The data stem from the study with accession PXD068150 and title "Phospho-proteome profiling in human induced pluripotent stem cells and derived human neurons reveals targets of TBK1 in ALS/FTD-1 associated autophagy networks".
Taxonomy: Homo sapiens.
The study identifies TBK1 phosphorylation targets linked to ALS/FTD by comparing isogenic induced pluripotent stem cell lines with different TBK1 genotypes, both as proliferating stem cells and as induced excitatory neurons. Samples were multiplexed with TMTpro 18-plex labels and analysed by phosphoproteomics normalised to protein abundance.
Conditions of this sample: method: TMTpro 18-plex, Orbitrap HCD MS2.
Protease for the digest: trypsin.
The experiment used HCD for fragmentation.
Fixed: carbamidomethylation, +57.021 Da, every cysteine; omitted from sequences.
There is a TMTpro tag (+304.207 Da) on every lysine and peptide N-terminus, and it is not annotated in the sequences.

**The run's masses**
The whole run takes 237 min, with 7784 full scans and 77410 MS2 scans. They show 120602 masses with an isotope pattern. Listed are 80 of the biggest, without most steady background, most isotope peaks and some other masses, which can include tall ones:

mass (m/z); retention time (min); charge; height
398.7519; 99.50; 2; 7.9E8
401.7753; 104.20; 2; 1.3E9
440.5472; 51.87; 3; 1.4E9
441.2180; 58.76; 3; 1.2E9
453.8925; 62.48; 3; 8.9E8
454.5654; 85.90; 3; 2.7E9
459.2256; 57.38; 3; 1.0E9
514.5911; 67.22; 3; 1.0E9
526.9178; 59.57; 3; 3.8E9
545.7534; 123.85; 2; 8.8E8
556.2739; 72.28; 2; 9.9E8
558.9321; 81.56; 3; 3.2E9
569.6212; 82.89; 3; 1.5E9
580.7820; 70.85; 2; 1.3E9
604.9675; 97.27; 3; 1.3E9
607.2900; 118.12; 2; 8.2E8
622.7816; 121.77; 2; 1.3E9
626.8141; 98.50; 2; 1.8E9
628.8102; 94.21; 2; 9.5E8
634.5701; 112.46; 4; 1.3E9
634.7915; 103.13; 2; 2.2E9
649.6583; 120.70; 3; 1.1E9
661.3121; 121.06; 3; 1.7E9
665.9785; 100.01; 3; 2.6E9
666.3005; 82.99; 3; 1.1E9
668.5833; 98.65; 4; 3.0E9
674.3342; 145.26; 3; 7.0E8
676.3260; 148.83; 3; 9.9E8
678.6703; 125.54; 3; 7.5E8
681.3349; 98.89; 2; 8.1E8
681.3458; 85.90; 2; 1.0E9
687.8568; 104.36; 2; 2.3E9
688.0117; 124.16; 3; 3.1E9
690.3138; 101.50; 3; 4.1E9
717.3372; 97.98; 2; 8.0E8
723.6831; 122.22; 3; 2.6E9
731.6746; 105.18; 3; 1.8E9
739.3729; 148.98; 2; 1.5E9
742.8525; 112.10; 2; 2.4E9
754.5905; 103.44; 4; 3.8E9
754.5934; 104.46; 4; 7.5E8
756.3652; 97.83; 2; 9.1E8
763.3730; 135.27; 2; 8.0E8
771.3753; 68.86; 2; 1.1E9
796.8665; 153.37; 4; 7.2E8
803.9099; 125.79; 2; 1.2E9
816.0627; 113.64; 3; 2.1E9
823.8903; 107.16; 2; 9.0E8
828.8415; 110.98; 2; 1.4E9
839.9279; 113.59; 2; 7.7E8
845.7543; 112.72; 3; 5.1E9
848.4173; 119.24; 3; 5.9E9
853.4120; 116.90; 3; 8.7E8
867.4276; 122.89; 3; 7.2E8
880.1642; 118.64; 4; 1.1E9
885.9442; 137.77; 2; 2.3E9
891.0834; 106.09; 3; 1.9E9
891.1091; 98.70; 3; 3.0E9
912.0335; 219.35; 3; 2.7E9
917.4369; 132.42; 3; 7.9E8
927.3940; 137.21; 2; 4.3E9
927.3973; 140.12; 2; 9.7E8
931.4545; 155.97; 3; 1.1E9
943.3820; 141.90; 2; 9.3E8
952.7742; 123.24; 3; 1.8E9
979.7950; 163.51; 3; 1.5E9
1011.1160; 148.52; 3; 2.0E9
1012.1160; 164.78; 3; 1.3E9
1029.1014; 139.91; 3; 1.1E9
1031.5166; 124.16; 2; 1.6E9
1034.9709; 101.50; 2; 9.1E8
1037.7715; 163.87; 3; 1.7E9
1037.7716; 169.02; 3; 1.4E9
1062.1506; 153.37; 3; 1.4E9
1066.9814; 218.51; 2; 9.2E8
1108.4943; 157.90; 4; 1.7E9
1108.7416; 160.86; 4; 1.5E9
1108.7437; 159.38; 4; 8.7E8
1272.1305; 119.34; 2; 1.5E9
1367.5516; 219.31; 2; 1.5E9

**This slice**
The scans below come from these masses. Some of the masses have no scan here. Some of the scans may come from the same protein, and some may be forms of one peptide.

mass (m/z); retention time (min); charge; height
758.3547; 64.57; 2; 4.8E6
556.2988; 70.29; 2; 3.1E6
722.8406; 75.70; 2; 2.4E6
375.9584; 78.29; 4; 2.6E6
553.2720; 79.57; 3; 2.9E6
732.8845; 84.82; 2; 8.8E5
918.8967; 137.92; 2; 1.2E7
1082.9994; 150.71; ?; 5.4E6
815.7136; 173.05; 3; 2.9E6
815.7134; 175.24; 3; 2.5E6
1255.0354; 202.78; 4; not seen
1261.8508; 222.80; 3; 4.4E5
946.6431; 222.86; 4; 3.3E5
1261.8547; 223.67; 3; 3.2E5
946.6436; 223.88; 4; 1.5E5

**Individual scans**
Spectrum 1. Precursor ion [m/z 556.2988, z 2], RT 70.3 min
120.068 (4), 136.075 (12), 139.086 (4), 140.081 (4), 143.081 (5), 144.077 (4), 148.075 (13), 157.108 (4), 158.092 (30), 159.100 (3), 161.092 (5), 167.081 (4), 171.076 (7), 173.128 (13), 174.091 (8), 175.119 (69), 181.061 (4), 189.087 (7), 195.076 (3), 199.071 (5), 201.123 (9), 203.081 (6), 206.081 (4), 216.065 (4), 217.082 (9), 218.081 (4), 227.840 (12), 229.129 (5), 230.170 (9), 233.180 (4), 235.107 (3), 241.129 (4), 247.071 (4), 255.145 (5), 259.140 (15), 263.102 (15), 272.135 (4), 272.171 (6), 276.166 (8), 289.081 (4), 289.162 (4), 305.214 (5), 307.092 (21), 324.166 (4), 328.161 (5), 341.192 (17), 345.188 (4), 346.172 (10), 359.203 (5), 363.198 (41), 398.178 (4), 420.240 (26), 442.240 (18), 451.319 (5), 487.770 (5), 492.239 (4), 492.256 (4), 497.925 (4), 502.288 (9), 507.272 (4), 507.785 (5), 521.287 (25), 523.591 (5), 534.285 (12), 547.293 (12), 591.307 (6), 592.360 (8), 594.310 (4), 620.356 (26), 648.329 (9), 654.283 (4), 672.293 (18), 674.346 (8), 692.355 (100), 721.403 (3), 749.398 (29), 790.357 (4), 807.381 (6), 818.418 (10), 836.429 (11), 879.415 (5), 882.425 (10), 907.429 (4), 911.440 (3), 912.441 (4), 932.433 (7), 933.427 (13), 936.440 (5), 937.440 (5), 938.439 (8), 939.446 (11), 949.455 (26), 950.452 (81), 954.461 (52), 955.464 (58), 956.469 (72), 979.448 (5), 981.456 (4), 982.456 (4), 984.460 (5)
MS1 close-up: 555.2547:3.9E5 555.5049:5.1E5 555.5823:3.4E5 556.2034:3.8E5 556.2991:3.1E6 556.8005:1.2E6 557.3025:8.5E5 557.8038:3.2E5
Matched peaks: {"175.119": "y1", "276.166": "y2", "363.198": "y3", "492.239": "y4", "591.307": "y5", "692.355": "y6", "420.240": "b1", "521.287": "b2", "620.356": "b3", "749.398": "b4", "836.429": "b5", "157.108": "y1-18", "158.092": "y1-17", "259.140": "y2-17", "345.188": "y3-18", "346.172": "y3-17", "674.346": "y6-18", "818.418": "b5-18", "592.360": "a3", "721.403": "a4", "547.293": "p-18(2+)", "305.214": "cleaved tag"}
Candidates: {"DTVESTR": "99%"}

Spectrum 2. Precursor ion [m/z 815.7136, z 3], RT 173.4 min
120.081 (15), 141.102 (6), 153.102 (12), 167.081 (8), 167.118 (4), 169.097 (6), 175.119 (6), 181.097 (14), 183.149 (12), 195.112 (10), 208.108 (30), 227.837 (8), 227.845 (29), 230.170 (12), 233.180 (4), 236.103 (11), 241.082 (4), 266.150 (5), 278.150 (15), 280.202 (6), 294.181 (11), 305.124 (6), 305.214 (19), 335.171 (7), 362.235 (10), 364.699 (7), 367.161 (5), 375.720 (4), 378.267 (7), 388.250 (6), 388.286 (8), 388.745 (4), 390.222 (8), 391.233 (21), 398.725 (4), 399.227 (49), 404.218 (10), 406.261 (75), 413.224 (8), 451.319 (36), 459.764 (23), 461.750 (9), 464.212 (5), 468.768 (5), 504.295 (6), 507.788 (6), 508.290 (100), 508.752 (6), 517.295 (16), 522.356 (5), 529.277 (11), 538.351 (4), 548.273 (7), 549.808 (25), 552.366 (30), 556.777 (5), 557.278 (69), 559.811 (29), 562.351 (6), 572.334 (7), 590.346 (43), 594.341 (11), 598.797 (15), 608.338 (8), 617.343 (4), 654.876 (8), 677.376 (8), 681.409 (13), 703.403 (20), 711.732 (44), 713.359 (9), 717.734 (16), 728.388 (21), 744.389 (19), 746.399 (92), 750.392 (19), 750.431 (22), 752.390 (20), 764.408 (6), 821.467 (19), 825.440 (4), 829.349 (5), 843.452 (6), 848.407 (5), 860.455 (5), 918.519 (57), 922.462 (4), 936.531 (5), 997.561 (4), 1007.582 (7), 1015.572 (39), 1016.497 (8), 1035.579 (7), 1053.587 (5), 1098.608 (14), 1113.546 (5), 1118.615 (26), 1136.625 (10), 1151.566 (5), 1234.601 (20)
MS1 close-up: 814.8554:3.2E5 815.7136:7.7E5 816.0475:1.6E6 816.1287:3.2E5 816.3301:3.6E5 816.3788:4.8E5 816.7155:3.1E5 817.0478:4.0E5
Matched peaks: {"451.319": "y1", "552.366": "y2", "681.409": "y3", "848.407": "y4", "1016.497": "y6", "508.752": "y6(2+)", "1113.546": "y7", "557.278": "y7(2+)", "406.261": "b1", "590.346": "b3", "677.376": "b4", "1151.566": "b8", "750.431": "y4-98", "375.720": "y4-98(2+)", "821.467": "y5-98", "918.519": "y6-98", "459.764": "y6-98(2+)", "1015.572": "y7-98", "508.290": "y7-98(2+)", "548.273": "y7-18(2+)", "598.797": "y8-98(2+)", "752.390": "y11-98(2+)", "572.334": "b3-18", "746.399": "b5-98", "843.452": "b6-98", "1053.587": "b8-98", "1234.601": "b9-98", "378.267": "a1", "562.351": "a3", "141.102": "internal PA-28", "167.118": "internal PP-28", "169.097": "internal PA", "195.112": "internal PP", "266.150": "internal PPA", "305.214": "cleaved tag"}
Candidates: {"TPSSS[+79.9663]PPIT[+79.9663]PPAS[+79.9663]ETK": "95%"}

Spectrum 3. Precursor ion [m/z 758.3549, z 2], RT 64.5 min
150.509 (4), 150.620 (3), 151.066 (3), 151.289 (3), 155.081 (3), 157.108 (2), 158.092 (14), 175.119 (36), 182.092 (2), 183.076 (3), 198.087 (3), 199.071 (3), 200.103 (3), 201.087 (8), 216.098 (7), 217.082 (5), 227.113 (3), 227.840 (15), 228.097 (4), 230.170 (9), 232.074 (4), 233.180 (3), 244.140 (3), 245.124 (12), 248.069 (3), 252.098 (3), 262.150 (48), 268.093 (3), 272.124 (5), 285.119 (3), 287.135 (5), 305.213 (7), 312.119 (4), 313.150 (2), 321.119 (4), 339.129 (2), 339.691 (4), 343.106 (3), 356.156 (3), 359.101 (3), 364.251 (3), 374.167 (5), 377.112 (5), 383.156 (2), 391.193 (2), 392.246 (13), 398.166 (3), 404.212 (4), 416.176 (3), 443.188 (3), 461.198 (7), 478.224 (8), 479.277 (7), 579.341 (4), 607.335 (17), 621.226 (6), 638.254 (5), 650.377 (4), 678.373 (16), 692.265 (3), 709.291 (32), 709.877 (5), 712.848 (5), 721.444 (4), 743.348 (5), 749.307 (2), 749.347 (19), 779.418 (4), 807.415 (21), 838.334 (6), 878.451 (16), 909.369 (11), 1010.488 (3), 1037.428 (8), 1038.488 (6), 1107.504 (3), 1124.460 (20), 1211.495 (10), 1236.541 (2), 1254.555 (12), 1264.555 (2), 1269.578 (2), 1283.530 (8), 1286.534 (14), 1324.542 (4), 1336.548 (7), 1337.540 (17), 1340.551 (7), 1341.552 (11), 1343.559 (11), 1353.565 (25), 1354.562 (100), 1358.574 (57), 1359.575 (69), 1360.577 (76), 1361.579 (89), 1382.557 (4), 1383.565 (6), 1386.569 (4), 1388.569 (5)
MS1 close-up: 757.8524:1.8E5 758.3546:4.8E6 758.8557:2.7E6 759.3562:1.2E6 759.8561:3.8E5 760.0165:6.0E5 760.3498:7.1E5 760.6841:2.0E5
Matched peaks: {"175.119": "y1", "262.150": "y2", "391.193": "y3", "478.224": "y4", "638.254": "y5", "709.291": "y6", "838.334": "y7", "909.369": "y8", "1037.428": "y9", "1124.460": "y10", "392.246": "b1", "479.277": "b2", "607.335": "b3", "678.373": "b4", "807.415": "b5", "878.451": "b6", "1038.488": "b7", "1254.555": "b9", "157.108": "y1-18", "158.092": "y1-17", "244.140": "y2-18", "245.124": "y2-17", "374.167": "y3-17", "461.198": "y4-17", "621.226": "y5-17", "692.265": "y6-17", "1107.504": "b8-18", "1236.541": "b9-18", "364.251": "a1", "579.341": "a3", "650.377": "a4", "779.418": "a5", "1010.488": "a7", "749.347": "p-18(2+)", "272.124": "internal AEA", "287.135": "internal SQA", "359.101": "internal CSE-18", "377.112": "internal CSE", "416.176": "internal SQAE", "305.213": "cleaved tag"}
Candidates: {"SSQAEACSESR": "99%"}

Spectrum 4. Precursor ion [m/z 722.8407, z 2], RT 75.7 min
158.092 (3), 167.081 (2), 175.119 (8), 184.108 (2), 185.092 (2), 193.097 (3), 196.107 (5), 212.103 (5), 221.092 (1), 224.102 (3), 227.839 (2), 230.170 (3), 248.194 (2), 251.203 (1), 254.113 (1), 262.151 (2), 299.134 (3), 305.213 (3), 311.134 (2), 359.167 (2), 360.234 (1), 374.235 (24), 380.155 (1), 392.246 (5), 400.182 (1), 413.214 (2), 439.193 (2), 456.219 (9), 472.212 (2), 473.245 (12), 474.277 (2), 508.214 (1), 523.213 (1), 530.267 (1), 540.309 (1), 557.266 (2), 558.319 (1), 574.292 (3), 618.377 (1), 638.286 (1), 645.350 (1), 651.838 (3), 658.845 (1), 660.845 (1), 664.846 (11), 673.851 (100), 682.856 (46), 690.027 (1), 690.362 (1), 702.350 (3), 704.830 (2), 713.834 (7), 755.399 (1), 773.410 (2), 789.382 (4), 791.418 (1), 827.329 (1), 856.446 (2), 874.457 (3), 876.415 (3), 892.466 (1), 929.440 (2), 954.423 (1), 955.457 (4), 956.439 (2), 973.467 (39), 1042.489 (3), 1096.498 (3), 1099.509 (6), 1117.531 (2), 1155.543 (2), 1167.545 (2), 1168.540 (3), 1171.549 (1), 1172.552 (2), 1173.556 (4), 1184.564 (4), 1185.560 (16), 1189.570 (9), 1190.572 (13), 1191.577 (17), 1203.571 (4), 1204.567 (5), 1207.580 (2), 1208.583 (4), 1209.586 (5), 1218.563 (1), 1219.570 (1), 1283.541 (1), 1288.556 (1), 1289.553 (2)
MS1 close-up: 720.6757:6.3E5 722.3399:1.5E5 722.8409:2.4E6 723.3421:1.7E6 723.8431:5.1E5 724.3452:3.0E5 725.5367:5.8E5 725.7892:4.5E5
Matched peaks: {"175.119": "y1", "262.151": "y2", "473.245": "y4", "574.292": "y5", "702.350": "y6", "789.382": "y7", "876.415": "y8", "973.467": "y9", "472.212": "b1", "158.092": "y1-17", "359.167": "y3-17", "456.219": "y4-17", "557.266": "y5-17", "955.457": "y9-18", "956.439": "y9-17", "558.319": "b3-98", "638.286": "b3-18", "645.350": "b4-98", "773.410": "b5-98", "874.457": "b6-98", "954.423": "b6-18", "673.851": "p-98(2+)", "713.834": "p-18(2+)", "167.081": "internal PS-18", "184.108": "internal PN-28", "185.092": "internal PS", "212.103": "internal PN", "299.134": "internal PNS", "400.182": "internal PSSQ", "305.213": "cleaved tag"}
Candidates: {"S[+79.9663]PSSQTPNSR": "99%"}

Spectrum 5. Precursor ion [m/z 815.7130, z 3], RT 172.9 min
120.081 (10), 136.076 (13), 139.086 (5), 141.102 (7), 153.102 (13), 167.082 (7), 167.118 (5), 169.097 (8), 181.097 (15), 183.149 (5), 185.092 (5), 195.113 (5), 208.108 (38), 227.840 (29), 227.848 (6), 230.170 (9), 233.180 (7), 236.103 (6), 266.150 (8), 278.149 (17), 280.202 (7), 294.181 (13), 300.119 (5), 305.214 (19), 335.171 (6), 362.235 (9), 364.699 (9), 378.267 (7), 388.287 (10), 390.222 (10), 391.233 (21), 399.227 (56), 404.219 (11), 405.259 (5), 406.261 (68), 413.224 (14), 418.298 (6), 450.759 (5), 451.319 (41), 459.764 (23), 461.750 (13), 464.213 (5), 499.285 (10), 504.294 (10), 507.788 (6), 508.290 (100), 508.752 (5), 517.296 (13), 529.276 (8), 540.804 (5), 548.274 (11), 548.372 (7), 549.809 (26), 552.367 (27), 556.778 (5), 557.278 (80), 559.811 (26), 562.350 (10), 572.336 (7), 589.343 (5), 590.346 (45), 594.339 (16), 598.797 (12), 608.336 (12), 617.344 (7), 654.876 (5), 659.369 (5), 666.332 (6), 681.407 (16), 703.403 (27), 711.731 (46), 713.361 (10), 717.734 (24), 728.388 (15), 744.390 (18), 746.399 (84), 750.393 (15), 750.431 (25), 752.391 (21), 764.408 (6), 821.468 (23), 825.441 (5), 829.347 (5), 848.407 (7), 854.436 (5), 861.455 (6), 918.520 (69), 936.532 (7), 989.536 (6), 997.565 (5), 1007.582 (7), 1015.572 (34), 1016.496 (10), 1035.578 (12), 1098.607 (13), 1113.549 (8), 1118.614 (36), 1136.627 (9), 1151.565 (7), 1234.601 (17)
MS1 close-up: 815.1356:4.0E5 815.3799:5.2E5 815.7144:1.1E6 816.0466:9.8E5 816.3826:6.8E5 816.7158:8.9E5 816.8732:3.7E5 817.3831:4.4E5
The same precursor as scan 2. Shared peaks include that scan's y1, y2, y3, y4, y6, y6(2+), y7 and y7(2+).
Matched peaks: {"451.319": "y1", "552.367": "y2", "681.407": "y3", "848.407": "y4", "1016.496": "y6", "508.752": "y6(2+)", "1113.549": "y7", "557.278": "y7(2+)", "406.261": "b1", "590.346": "b3", "1151.565": "b8", "750.431": "y4-98", "821.468": "y5-98", "918.520": "y6-98", "459.764": "y6-98(2+)", "1015.572": "y7-98", "508.290": "y7-98(2+)", "548.274": "y7-18(2+)", "598.797": "y8-98(2+)", "752.391": "y11-98(2+)", "572.336": "b3-18", "659.369": "b4-18", "746.399": "b5-98", "1234.601": "b9-98", "378.267": "a1", "562.350": "a3", "141.102": "internal PA-28", "167.082": "internal PS-18", "167.118": "internal PP-28", "169.097": "internal PA", "185.092": "internal PS", "195.113": "internal PP", "266.150": "internal PPA", "305.214": "cleaved tag"}
Candidates: {"TPSSS[+79.9663]PPIT[+79.9663]PPAS[+79.9663]ETK": "85%", "TPSS[+79.9663]SPPIT[+79.9663]PPAS[+79.9663]ETK": "10%"}
The peaks do not settle the modification site.

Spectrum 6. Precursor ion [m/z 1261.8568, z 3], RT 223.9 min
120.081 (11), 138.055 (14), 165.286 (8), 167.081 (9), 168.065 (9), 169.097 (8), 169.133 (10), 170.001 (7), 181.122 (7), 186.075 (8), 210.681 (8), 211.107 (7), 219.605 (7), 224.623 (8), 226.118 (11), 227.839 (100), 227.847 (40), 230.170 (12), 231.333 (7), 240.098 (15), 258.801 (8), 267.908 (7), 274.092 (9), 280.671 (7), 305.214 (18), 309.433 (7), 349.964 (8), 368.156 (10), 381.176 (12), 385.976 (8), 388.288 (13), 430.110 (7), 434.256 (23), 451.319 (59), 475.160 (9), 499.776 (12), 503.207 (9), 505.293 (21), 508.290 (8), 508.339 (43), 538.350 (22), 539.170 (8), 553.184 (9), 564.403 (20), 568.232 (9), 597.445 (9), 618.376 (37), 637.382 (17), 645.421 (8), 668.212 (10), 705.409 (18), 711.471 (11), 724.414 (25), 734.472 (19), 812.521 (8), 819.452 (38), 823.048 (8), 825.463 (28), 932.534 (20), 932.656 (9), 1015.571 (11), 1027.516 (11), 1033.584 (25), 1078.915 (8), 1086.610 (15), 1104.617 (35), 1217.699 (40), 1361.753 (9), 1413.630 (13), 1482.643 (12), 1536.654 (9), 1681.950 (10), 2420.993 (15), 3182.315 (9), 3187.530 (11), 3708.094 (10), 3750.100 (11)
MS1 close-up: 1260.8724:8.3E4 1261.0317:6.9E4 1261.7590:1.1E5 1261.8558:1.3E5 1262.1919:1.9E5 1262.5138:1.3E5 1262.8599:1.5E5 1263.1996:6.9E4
Matched peaks: {"451.319": "y1", "508.339": "y2", "637.382": "y3", "724.414": "y4", "825.463": "y5", "1027.516": "y7", "434.256": "b1", "505.293": "b2", "618.376": "b3", "705.409": "b4", "819.452": "b5", "932.534": "b6", "1033.584": "b7", "1104.617": "b8", "1217.699": "b9", "1413.630": "y11-98", "1015.571": "b7-18", "1086.610": "b8-18", "305.214": "cleaved tag"}
Candidates: {"EALSNLTALTS[+79.9663]DS[+79.9663]DTDSSS[+79.9663]DSDSDTSEGK": "35%", "EALSNLTALTS[+79.9663]DS[+79.9663]DTDSSSDS[+79.9663]DSDTSEGK": "25%", "EALSNLTALT[+79.9663]S[+79.9663]DSDTDSSS[+79.9663]DSDSDTSEGK": "5%", "EALSNLTALT[+79.9663]SDS[+79.9663]DTDSSS[+79.9663]DSDSDTSEGK": "5%"}
The peaks do not settle the modification site.

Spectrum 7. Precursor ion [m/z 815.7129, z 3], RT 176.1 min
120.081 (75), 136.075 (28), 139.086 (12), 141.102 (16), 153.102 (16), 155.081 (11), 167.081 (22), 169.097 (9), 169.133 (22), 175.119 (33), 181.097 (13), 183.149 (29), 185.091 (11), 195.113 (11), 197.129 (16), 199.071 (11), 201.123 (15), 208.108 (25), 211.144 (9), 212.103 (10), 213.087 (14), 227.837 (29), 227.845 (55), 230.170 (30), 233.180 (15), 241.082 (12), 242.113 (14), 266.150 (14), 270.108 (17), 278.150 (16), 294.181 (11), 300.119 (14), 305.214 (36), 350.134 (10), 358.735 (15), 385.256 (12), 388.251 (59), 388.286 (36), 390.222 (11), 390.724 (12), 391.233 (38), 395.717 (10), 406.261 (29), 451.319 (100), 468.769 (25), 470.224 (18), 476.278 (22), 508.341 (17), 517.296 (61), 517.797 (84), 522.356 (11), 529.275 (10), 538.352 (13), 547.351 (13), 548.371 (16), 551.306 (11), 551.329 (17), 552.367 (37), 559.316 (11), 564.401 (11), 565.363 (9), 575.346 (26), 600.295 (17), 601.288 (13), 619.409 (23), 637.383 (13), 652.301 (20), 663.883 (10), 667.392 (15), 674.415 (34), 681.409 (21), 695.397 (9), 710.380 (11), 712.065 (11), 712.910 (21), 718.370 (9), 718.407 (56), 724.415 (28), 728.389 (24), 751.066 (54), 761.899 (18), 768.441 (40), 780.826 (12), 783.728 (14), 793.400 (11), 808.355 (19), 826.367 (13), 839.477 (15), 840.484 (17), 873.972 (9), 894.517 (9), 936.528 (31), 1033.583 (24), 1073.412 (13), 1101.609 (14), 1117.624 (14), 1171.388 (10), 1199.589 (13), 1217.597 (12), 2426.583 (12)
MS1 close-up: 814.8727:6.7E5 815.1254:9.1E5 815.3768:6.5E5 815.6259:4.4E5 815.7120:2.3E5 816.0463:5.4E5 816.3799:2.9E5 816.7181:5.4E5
Matched peaks: {"451.319": "y1", "552.367": "y2", "681.409": "y3", "768.441": "y4", "839.477": "y5", "936.528": "y6", "468.769": "y6(2+)", "1033.583": "y7", "517.296": "y7(2+)", "663.883": "y10-98(2+)", "652.301": "b3-18", "826.367": "b5-98", "305.214": "cleaved tag"}
Candidates: {"T[+79.9663]PSSS[+79.9663]PPIT[+79.9663]PPASETK": "40%", "TPS[+79.9663]SS[+79.9663]PPIT[+79.9663]PPASETK": "20%", "TPSS[+79.9663]S[+79.9663]PPIT[+79.9663]PPASETK": "20%"}
The peaks do not settle the modification site.

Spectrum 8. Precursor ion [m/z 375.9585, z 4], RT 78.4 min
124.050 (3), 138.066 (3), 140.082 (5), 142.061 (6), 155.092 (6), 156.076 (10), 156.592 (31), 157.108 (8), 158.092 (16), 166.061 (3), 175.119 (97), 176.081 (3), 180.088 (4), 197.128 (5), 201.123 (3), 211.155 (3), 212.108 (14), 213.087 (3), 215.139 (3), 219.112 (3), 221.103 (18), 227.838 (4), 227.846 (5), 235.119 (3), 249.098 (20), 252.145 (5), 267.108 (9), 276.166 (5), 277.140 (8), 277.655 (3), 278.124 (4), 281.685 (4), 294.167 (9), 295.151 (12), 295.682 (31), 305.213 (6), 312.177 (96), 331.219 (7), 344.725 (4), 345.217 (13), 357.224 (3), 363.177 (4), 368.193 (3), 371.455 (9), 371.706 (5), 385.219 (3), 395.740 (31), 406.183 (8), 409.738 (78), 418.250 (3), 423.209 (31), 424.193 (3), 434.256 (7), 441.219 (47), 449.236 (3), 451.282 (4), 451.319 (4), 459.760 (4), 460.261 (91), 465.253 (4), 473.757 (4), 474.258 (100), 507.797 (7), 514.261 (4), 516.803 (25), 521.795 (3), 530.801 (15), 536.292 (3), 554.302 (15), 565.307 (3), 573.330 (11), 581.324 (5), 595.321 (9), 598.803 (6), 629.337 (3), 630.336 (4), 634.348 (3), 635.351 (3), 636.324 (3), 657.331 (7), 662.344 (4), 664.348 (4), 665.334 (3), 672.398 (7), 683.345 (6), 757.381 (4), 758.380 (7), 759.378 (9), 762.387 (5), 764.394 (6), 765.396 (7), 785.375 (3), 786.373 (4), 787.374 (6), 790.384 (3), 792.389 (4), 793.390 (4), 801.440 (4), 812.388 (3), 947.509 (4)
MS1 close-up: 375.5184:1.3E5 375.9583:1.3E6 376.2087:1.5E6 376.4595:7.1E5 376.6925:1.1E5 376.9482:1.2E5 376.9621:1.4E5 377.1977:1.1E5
Matched peaks: {"175.119": "y1", "312.177": "y2", "156.592": "y2(2+)", "441.219": "y3", "554.302": "y4", "277.655": "y4(2+)", "683.345": "y5", "812.388": "y6", "434.256": "b1", "295.682": "b2(2+)", "345.217": "b3(2+)", "409.738": "b4(2+)", "947.509": "b5", "474.258": "b5(2+)", "530.801": "b6(2+)", "595.321": "b7(2+)", "157.108": "y1-18", "158.092": "y1-17", "294.167": "y2-18", "295.151": "y2-17", "423.209": "y3-18", "424.193": "y3-17", "212.108": "y3-18(2+)", "536.292": "y4-18", "665.334": "y5-18", "573.330": "b2-17", "672.398": "b3-17", "801.440": "b4-17", "465.253": "b5-18(2+)", "521.795": "b6-18(2+)", "371.455": "p-18(4+)", "249.098": "internal EH-18", "267.108": "internal EH", "385.219": "internal RVE", "514.261": "internal RVEE", "305.213": "cleaved tag", "371.706": "p-18(4+) isotope"}
Candidates: {"ERVEELEHR": "99%"}

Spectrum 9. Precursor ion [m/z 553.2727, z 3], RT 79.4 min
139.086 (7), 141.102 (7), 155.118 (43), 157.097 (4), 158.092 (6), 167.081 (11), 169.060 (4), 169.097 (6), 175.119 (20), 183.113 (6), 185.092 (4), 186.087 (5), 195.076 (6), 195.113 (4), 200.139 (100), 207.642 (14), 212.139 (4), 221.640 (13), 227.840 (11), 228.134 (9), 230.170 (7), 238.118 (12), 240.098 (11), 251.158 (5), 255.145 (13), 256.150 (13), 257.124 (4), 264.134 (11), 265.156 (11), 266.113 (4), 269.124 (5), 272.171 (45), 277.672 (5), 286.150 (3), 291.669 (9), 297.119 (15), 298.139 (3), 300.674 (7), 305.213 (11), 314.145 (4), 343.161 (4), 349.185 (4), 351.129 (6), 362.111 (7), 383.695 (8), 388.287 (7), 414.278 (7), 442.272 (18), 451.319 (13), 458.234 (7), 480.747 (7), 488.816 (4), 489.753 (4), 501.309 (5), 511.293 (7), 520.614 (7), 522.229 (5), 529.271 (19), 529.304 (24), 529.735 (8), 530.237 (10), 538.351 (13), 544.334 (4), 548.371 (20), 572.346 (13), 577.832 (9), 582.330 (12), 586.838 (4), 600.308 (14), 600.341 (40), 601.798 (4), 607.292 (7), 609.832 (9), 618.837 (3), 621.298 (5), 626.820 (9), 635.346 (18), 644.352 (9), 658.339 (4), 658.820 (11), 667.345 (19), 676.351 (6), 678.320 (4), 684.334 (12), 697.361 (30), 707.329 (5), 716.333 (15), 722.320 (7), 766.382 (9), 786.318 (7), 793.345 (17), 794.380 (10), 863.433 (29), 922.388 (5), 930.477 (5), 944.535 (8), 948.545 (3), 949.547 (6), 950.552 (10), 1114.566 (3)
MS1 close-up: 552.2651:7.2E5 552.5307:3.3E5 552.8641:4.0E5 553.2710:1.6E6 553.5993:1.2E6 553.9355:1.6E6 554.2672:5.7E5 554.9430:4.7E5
Matched peaks: {"175.119": "y1", "272.171": "y2", "458.234": "y4", "529.271": "y5", "600.308": "y6", "697.361": "y7", "349.185": "y7(2+)", "529.735": "y10(2+)", "442.272": "b1", "221.640": "b1(2+)", "529.304": "b2", "265.156": "b2(2+)", "600.341": "b3", "300.674": "b3(2+)", "158.092": "y1-17", "255.145": "y2-17", "766.382": "y8-98", "383.695": "y8-98(2+)", "863.433": "y9-98", "480.747": "y10-98(2+)", "511.293": "b2-18", "256.150": "b2-18(2+)", "582.330": "b3-18", "291.669": "b3-18(2+)", "414.278": "a1", "501.309": "a2", "572.346": "a3", "520.614": "p-98(3+)", "362.111": "internal PPS[+79.9663]", "305.213": "cleaved tag", "530.237": "y10(2+) isotope"}
Candidates: {"HSAPPS[+79.9663]PAAGEPR": "99%"}

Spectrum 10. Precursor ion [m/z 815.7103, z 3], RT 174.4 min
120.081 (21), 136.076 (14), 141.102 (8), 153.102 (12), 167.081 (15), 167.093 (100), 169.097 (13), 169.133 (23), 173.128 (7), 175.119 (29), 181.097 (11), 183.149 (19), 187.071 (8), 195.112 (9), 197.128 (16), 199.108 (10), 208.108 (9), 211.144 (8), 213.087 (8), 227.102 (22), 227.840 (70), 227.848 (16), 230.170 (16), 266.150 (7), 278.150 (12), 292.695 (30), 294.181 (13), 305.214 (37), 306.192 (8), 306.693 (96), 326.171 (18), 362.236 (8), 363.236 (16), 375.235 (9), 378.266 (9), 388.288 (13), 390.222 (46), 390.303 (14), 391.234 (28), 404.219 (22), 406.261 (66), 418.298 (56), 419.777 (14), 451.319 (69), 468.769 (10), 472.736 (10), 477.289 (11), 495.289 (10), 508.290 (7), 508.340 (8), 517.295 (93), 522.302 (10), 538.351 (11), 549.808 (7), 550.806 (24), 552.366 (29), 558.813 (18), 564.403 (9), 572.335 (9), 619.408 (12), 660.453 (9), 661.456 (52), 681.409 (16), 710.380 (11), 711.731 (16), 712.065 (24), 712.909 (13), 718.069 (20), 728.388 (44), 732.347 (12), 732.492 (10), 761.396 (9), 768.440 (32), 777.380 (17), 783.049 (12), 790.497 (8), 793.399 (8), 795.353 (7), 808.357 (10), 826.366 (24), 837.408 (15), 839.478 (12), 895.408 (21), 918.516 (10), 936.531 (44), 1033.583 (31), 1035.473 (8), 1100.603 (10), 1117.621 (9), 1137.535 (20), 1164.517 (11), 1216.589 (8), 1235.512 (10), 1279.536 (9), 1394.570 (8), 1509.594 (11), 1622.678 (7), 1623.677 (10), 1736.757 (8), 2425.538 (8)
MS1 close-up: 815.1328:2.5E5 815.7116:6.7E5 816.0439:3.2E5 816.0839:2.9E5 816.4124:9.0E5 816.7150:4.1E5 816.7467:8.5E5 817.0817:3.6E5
Matched peaks: {"451.319": "y1", "552.366": "y2", "681.409": "y3", "768.440": "y4", "839.478": "y5", "936.531": "y6", "468.769": "y6(2+)", "1033.583": "y7", "517.295": "y7(2+)", "761.396": "y11(2+)", "406.261": "b1", "1509.594": "b10", "918.516": "y6-18", "508.290": "y7-18(2+)", "558.813": "y8-98(2+)", "572.335": "b3-98", "826.366": "b5-98", "378.266": "a1", "783.049": "p-98(3+)", "266.150": "internal PPA", "305.214": "cleaved tag"}
Candidates: {"TPS[+79.9663]SS[+79.9663]PPIT[+79.9663]PPASETK": "50%", "TPSS[+79.9663]S[+79.9663]PPIT[+79.9663]PPASETK": "40%", "TPS[+79.9663]S[+79.9663]SPPIT[+79.9663]PPASETK": "10%"}
The peaks do not settle the modification site.

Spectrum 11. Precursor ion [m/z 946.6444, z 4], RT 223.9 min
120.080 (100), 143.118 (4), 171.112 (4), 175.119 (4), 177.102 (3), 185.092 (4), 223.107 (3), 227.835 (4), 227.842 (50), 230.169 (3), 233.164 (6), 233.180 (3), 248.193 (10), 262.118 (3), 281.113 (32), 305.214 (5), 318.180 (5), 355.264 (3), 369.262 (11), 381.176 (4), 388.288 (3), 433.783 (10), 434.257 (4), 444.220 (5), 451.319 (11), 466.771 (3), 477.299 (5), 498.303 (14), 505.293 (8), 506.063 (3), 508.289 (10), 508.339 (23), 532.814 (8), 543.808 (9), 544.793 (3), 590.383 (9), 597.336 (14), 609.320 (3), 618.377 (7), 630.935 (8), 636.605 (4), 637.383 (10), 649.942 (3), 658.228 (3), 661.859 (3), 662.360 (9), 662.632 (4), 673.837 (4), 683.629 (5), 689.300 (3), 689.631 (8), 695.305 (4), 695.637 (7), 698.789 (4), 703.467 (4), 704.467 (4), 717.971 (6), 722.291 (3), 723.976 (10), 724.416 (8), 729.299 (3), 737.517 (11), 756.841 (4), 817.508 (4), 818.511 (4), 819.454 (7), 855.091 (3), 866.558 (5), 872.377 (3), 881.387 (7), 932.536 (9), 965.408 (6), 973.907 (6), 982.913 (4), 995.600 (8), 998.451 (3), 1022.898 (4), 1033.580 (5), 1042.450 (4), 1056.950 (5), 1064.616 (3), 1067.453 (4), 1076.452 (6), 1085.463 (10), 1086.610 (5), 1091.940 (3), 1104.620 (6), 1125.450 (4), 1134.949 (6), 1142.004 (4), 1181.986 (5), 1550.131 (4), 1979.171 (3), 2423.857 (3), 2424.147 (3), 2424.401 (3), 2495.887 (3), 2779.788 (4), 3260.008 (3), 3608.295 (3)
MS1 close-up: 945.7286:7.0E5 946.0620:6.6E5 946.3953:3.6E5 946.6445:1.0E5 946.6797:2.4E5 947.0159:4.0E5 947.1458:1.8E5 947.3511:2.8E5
Matched peaks: nothing assigned
Candidates: unknown

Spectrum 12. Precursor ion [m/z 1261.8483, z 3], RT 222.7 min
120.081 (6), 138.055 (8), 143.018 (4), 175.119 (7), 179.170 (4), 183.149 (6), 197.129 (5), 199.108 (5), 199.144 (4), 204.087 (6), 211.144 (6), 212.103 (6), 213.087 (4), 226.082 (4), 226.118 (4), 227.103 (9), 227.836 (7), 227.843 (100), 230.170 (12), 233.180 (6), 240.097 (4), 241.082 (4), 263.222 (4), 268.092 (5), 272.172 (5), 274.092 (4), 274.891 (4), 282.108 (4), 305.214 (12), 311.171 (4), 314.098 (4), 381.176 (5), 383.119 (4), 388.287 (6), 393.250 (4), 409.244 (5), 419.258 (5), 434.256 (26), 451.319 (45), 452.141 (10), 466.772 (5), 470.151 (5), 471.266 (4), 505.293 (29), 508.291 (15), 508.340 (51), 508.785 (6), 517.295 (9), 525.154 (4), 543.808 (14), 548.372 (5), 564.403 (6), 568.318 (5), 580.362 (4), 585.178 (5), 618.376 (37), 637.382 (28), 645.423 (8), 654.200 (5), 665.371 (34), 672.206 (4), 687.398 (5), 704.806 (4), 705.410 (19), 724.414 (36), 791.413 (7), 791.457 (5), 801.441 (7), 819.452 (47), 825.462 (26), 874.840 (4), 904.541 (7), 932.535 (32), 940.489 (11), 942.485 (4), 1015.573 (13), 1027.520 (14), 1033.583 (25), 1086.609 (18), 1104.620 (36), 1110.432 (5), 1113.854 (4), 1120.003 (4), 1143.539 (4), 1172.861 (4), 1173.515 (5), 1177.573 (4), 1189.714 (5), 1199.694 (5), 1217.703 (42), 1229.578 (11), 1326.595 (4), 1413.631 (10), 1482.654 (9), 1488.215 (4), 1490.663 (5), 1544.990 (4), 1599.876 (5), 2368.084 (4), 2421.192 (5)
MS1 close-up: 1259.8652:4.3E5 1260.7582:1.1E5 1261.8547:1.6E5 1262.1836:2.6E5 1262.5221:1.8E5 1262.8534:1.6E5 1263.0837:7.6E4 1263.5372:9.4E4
Matched peaks: {"451.319": "y1", "508.340": "y2", "637.382": "y3", "724.414": "y4", "825.462": "y5", "940.489": "y6", "1027.520": "y7", "1229.578": "y9", "434.256": "b1", "505.293": "b2", "618.376": "b3", "705.410": "b4", "819.452": "b5", "932.535": "b6", "1033.583": "b7", "1104.620": "b8", "1217.703": "b9", "1326.595": "y10-18", "1413.631": "y11-98", "687.398": "b4-18", "801.441": "b5-18", "1015.573": "b7-18", "1086.609": "b8-18", "1199.694": "b9-18", "791.457": "a5", "904.541": "a6", "1189.714": "a9", "305.214": "cleaved tag"}
Candidates: {"EALSNLTALTS[+79.9663]DS[+79.9663]DTDSSS[+79.9663]DSDSDTSEGK": "35%", "EALSNLTALTS[+79.9663]DS[+79.9663]DTDS[+79.9663]SSDSDSDTSEGK": "10%", "EALSNLTALTS[+79.9663]DS[+79.9663]DTDSS[+79.9663]SDSDSDTSEGK": "10%", "EALSNLTALT[+79.9663]S[+79.9663]DSDTDSSS[+79.9663]DSDSDTSEGK": "10%"}
The peaks do not settle the modification site.

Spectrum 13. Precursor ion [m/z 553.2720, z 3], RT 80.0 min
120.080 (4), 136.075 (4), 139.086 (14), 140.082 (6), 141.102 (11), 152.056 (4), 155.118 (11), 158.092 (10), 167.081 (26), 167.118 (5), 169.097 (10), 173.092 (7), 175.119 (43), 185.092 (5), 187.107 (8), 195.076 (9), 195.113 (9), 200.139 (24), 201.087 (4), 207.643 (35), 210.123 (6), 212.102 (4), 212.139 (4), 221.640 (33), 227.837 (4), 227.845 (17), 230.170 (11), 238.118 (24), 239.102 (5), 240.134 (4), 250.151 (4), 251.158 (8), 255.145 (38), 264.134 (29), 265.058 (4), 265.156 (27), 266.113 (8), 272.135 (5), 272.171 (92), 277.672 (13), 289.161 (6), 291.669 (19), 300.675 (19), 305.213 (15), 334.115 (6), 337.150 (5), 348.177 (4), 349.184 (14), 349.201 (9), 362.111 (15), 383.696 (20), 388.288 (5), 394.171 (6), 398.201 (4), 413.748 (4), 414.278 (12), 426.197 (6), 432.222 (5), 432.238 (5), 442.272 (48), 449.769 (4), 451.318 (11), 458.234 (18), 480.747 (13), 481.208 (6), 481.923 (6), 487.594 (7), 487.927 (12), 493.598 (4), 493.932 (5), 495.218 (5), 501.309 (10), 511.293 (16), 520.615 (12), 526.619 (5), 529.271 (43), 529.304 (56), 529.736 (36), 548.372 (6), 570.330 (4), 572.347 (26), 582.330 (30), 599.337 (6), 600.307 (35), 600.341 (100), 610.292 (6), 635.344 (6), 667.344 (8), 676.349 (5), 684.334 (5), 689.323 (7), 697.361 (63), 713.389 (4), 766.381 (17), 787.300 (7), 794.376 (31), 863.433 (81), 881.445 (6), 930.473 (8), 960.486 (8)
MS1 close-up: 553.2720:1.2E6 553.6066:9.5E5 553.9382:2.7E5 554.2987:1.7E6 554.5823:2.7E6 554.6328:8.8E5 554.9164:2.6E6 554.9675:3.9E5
The same precursor as scan 9. The peaks in common include scan 9's y1, y2, y4, y5, y6, y7, y7(2+) and y10(2+).
Matched peaks: {"175.119": "y1", "272.171": "y2", "458.234": "y4", "529.271": "y5", "600.307": "y6", "697.361": "y7", "349.184": "y7(2+)", "481.208": "y9(2+)", "529.736": "y10(2+)", "442.272": "b1", "221.640": "b1(2+)", "529.304": "b2", "265.156": "b2(2+)", "600.341": "b3", "300.675": "b3(2+)", "349.201": "b4(2+)", "158.092": "y1-17", "255.145": "y2-17", "766.381": "y8-98", "383.696": "y8-98(2+)", "863.433": "y9-98", "432.222": "y9-98(2+)", "960.486": "y10-98", "480.747": "y10-98(2+)", "511.293": "b2-18", "582.330": "b3-18", "291.669": "b3-18(2+)", "432.238": "b6-98(2+)", "414.278": "a1", "501.309": "a2", "572.347": "a3", "520.615": "p-98(3+)", "141.102": "internal AP-28", "167.118": "internal PP-28", "169.097": "internal AP", "195.113": "internal PP", "240.134": "internal PAA", "265.058": "internal PS[+79.9663]", "362.111": "internal PPS[+79.9663]", "426.197": "internal PAAGE", "305.213": "cleaved tag"}
Candidates: {"HSAPPS[+79.9663]PAAGEPR": "99%"}

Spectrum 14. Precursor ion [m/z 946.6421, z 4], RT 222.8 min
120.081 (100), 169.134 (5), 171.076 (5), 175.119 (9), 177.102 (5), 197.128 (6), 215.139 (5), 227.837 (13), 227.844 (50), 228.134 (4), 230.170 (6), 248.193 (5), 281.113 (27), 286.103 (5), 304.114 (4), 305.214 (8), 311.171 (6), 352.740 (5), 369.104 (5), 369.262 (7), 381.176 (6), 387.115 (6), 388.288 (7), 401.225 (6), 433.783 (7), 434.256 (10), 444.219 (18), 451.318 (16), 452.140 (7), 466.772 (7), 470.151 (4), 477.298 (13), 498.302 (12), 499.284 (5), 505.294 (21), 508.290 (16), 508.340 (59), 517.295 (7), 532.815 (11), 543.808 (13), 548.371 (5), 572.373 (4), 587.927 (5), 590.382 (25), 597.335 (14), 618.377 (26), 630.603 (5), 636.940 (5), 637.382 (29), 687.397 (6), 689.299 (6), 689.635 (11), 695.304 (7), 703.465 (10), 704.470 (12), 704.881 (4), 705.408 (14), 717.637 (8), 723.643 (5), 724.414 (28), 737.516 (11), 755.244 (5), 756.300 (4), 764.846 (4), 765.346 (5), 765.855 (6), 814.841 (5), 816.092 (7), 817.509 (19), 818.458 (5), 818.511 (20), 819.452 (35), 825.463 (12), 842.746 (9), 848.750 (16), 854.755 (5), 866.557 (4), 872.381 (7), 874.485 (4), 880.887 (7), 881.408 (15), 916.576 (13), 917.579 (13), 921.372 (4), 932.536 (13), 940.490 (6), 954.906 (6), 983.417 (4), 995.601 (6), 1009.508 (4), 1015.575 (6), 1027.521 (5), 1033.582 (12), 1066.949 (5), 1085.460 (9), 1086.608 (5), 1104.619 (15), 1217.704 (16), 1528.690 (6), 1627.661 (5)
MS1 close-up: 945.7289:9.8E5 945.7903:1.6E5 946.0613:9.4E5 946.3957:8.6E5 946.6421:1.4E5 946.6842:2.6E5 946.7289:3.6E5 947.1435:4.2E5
Matched peaks: {"451.318": "y1", "508.340": "y2", "637.382": "y3", "724.414": "y4", "825.463": "y5", "940.490": "y6", "1027.521": "y7", "756.300": "y11(2+)", "434.256": "b1", "505.294": "b2", "618.377": "b3", "705.408": "b4", "819.452": "b5", "932.536": "b6", "1033.582": "b7", "1104.619": "b8", "1217.704": "b9", "1009.508": "y7-18", "687.397": "b4-18", "1015.575": "b7-18", "1086.608": "b8-18", "477.298": "a2", "590.382": "a3", "286.103": "internal TDS-18", "304.114": "internal TDS", "305.214": "cleaved tag"}
Candidates: {"EALSNLTALTS[+79.9663]DS[+79.9663]DTDSSS[+79.9663]DSDSDTSEGK": "15%", "EALSNLTALTS[+79.9663]DSDTDS[+79.9663]SS[+79.9663]DSDSDTSEGK": "15%", "EALSNLTALTS[+79.9663]DSDTDSS[+79.9663]S[+79.9663]DSDSDTSEGK": "15%", "EALSNLTALT[+79.9663]S[+79.9663]DS[+79.9663]DTDSSSDSDSDTSEGK": "10%"}
The peaks do not settle the modification site.

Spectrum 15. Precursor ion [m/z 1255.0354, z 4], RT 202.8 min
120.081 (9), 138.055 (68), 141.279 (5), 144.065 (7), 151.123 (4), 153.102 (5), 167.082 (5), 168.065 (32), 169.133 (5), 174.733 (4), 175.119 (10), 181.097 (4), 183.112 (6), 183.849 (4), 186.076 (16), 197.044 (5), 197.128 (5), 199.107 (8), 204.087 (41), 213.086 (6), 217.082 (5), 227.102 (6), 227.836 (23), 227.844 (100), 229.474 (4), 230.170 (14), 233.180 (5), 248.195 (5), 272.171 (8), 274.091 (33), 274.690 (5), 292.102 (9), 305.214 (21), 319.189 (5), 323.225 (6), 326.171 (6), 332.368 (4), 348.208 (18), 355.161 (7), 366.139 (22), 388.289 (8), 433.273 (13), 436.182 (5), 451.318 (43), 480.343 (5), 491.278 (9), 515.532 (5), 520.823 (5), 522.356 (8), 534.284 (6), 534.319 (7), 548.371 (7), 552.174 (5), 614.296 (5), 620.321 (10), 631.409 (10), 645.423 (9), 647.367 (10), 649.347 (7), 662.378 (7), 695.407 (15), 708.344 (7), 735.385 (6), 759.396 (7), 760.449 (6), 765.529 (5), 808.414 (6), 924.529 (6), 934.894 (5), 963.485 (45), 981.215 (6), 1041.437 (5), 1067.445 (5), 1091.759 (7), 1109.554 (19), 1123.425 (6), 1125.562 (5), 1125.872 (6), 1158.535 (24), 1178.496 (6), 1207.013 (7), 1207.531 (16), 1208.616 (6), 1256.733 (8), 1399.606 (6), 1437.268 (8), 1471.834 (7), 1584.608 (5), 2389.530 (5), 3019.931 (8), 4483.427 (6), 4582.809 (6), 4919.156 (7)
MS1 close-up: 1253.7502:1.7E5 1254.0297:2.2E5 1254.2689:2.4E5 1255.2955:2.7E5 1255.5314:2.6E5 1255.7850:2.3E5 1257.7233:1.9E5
Matched peaks: nothing assigned
Candidates: no reliable match

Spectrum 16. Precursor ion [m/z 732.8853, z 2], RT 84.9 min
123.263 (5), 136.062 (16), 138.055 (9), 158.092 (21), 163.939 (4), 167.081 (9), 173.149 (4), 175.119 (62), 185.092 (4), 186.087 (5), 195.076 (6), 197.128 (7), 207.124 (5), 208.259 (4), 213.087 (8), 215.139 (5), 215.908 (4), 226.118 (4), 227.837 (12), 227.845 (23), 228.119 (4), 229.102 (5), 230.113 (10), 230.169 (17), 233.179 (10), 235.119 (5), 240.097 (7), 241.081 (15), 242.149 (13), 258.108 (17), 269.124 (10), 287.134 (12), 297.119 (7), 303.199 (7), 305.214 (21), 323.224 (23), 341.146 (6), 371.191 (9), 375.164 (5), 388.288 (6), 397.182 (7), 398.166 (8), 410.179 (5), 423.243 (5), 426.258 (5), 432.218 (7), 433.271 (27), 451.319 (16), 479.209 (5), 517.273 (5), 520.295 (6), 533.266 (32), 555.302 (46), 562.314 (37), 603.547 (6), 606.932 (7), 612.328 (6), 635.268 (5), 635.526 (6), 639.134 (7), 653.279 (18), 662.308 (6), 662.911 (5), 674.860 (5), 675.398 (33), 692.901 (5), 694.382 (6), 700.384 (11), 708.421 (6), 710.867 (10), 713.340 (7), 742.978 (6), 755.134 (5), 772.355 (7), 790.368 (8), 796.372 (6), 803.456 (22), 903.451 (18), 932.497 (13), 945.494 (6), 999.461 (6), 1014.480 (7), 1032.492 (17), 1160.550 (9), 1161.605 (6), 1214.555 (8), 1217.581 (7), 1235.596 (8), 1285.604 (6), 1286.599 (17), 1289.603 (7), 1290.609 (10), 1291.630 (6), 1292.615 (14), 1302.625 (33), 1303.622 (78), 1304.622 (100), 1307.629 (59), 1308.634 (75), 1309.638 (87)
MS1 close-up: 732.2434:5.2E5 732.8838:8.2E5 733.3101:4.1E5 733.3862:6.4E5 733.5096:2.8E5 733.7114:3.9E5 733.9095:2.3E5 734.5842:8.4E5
Matched peaks: {"175.119": "y1", "432.218": "y3", "533.266": "y4", "662.308": "y5", "790.368": "y6", "903.451": "y7", "1032.492": "y8", "433.271": "b1", "562.314": "b2", "675.398": "b3", "803.456": "b4", "932.497": "b5", "1161.605": "b7", "158.092": "y1-17", "287.134": "y2-17", "772.355": "y6-18", "1014.480": "y8-18", "371.191": "internal ELQ", "305.214": "cleaved tag"}
Candidates: {"QELQETQER": "99%"}

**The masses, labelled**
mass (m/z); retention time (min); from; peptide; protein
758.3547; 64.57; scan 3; SSQAEACSESR; DTL
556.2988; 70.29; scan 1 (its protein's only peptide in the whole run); DTVESTR; FNDC3A (rests on one peptide)
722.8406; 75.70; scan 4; S[+79.9663]PSSQTPNSR; DTL
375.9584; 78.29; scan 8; ERVEELEHR; GOLGA2
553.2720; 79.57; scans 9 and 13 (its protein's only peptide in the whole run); HSAPPS[+79.9663]PAAGEPR; PPP1R3F (rests on one peptide)
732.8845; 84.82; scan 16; QELQETQER; GOLGA2
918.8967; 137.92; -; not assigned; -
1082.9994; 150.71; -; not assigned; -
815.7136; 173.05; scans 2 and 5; TPSSS[+79.9663]PPIT[+79.9663]PPAS[+79.9663]ETK; DTL
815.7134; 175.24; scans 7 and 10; TPS[+79.9663]SS[+79.9663]PPIT[+79.9663]PPASETK (site uncertain); DTL
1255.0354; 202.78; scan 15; not assigned; -
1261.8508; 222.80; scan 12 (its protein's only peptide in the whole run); EALSNLTALTS[+79.9663]DS[+79.9663]DTDSSS[+79.9663]DSDSDTSEGK (only a guess); PTCD3, if the peptide is right (rests on one peptide)
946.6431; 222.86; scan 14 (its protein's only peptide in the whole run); EALSNLTALTS[+79.9663]DS[+79.9663]DTDSSS[+79.9663]DSDSDTSEGK (only a guess); PTCD3, if the peptide is right (rests on one peptide)
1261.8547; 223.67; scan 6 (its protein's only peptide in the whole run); EALSNLTALTS[+79.9663]DS[+79.9663]DTDSSS[+79.9663]DSDSDTSEGK (only a guess); PTCD3, if the peptide is right (rests on one peptide)
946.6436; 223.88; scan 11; not assigned; -

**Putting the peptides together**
- Scans 2, 3, 4, 5, 7 and 10: 3 peptides of Denticleless protein homolog (DTL, Q9NZJ0). These scans cover residues 508-523, 538-548 and 679-688 of its 730 residues.
- Scans 8 and 16: 2 peptides of Golgin subfamily A member 2 (GOLGA2, Q08379). These scans cover residues 666-674 and 824-832 of its 1002 residues.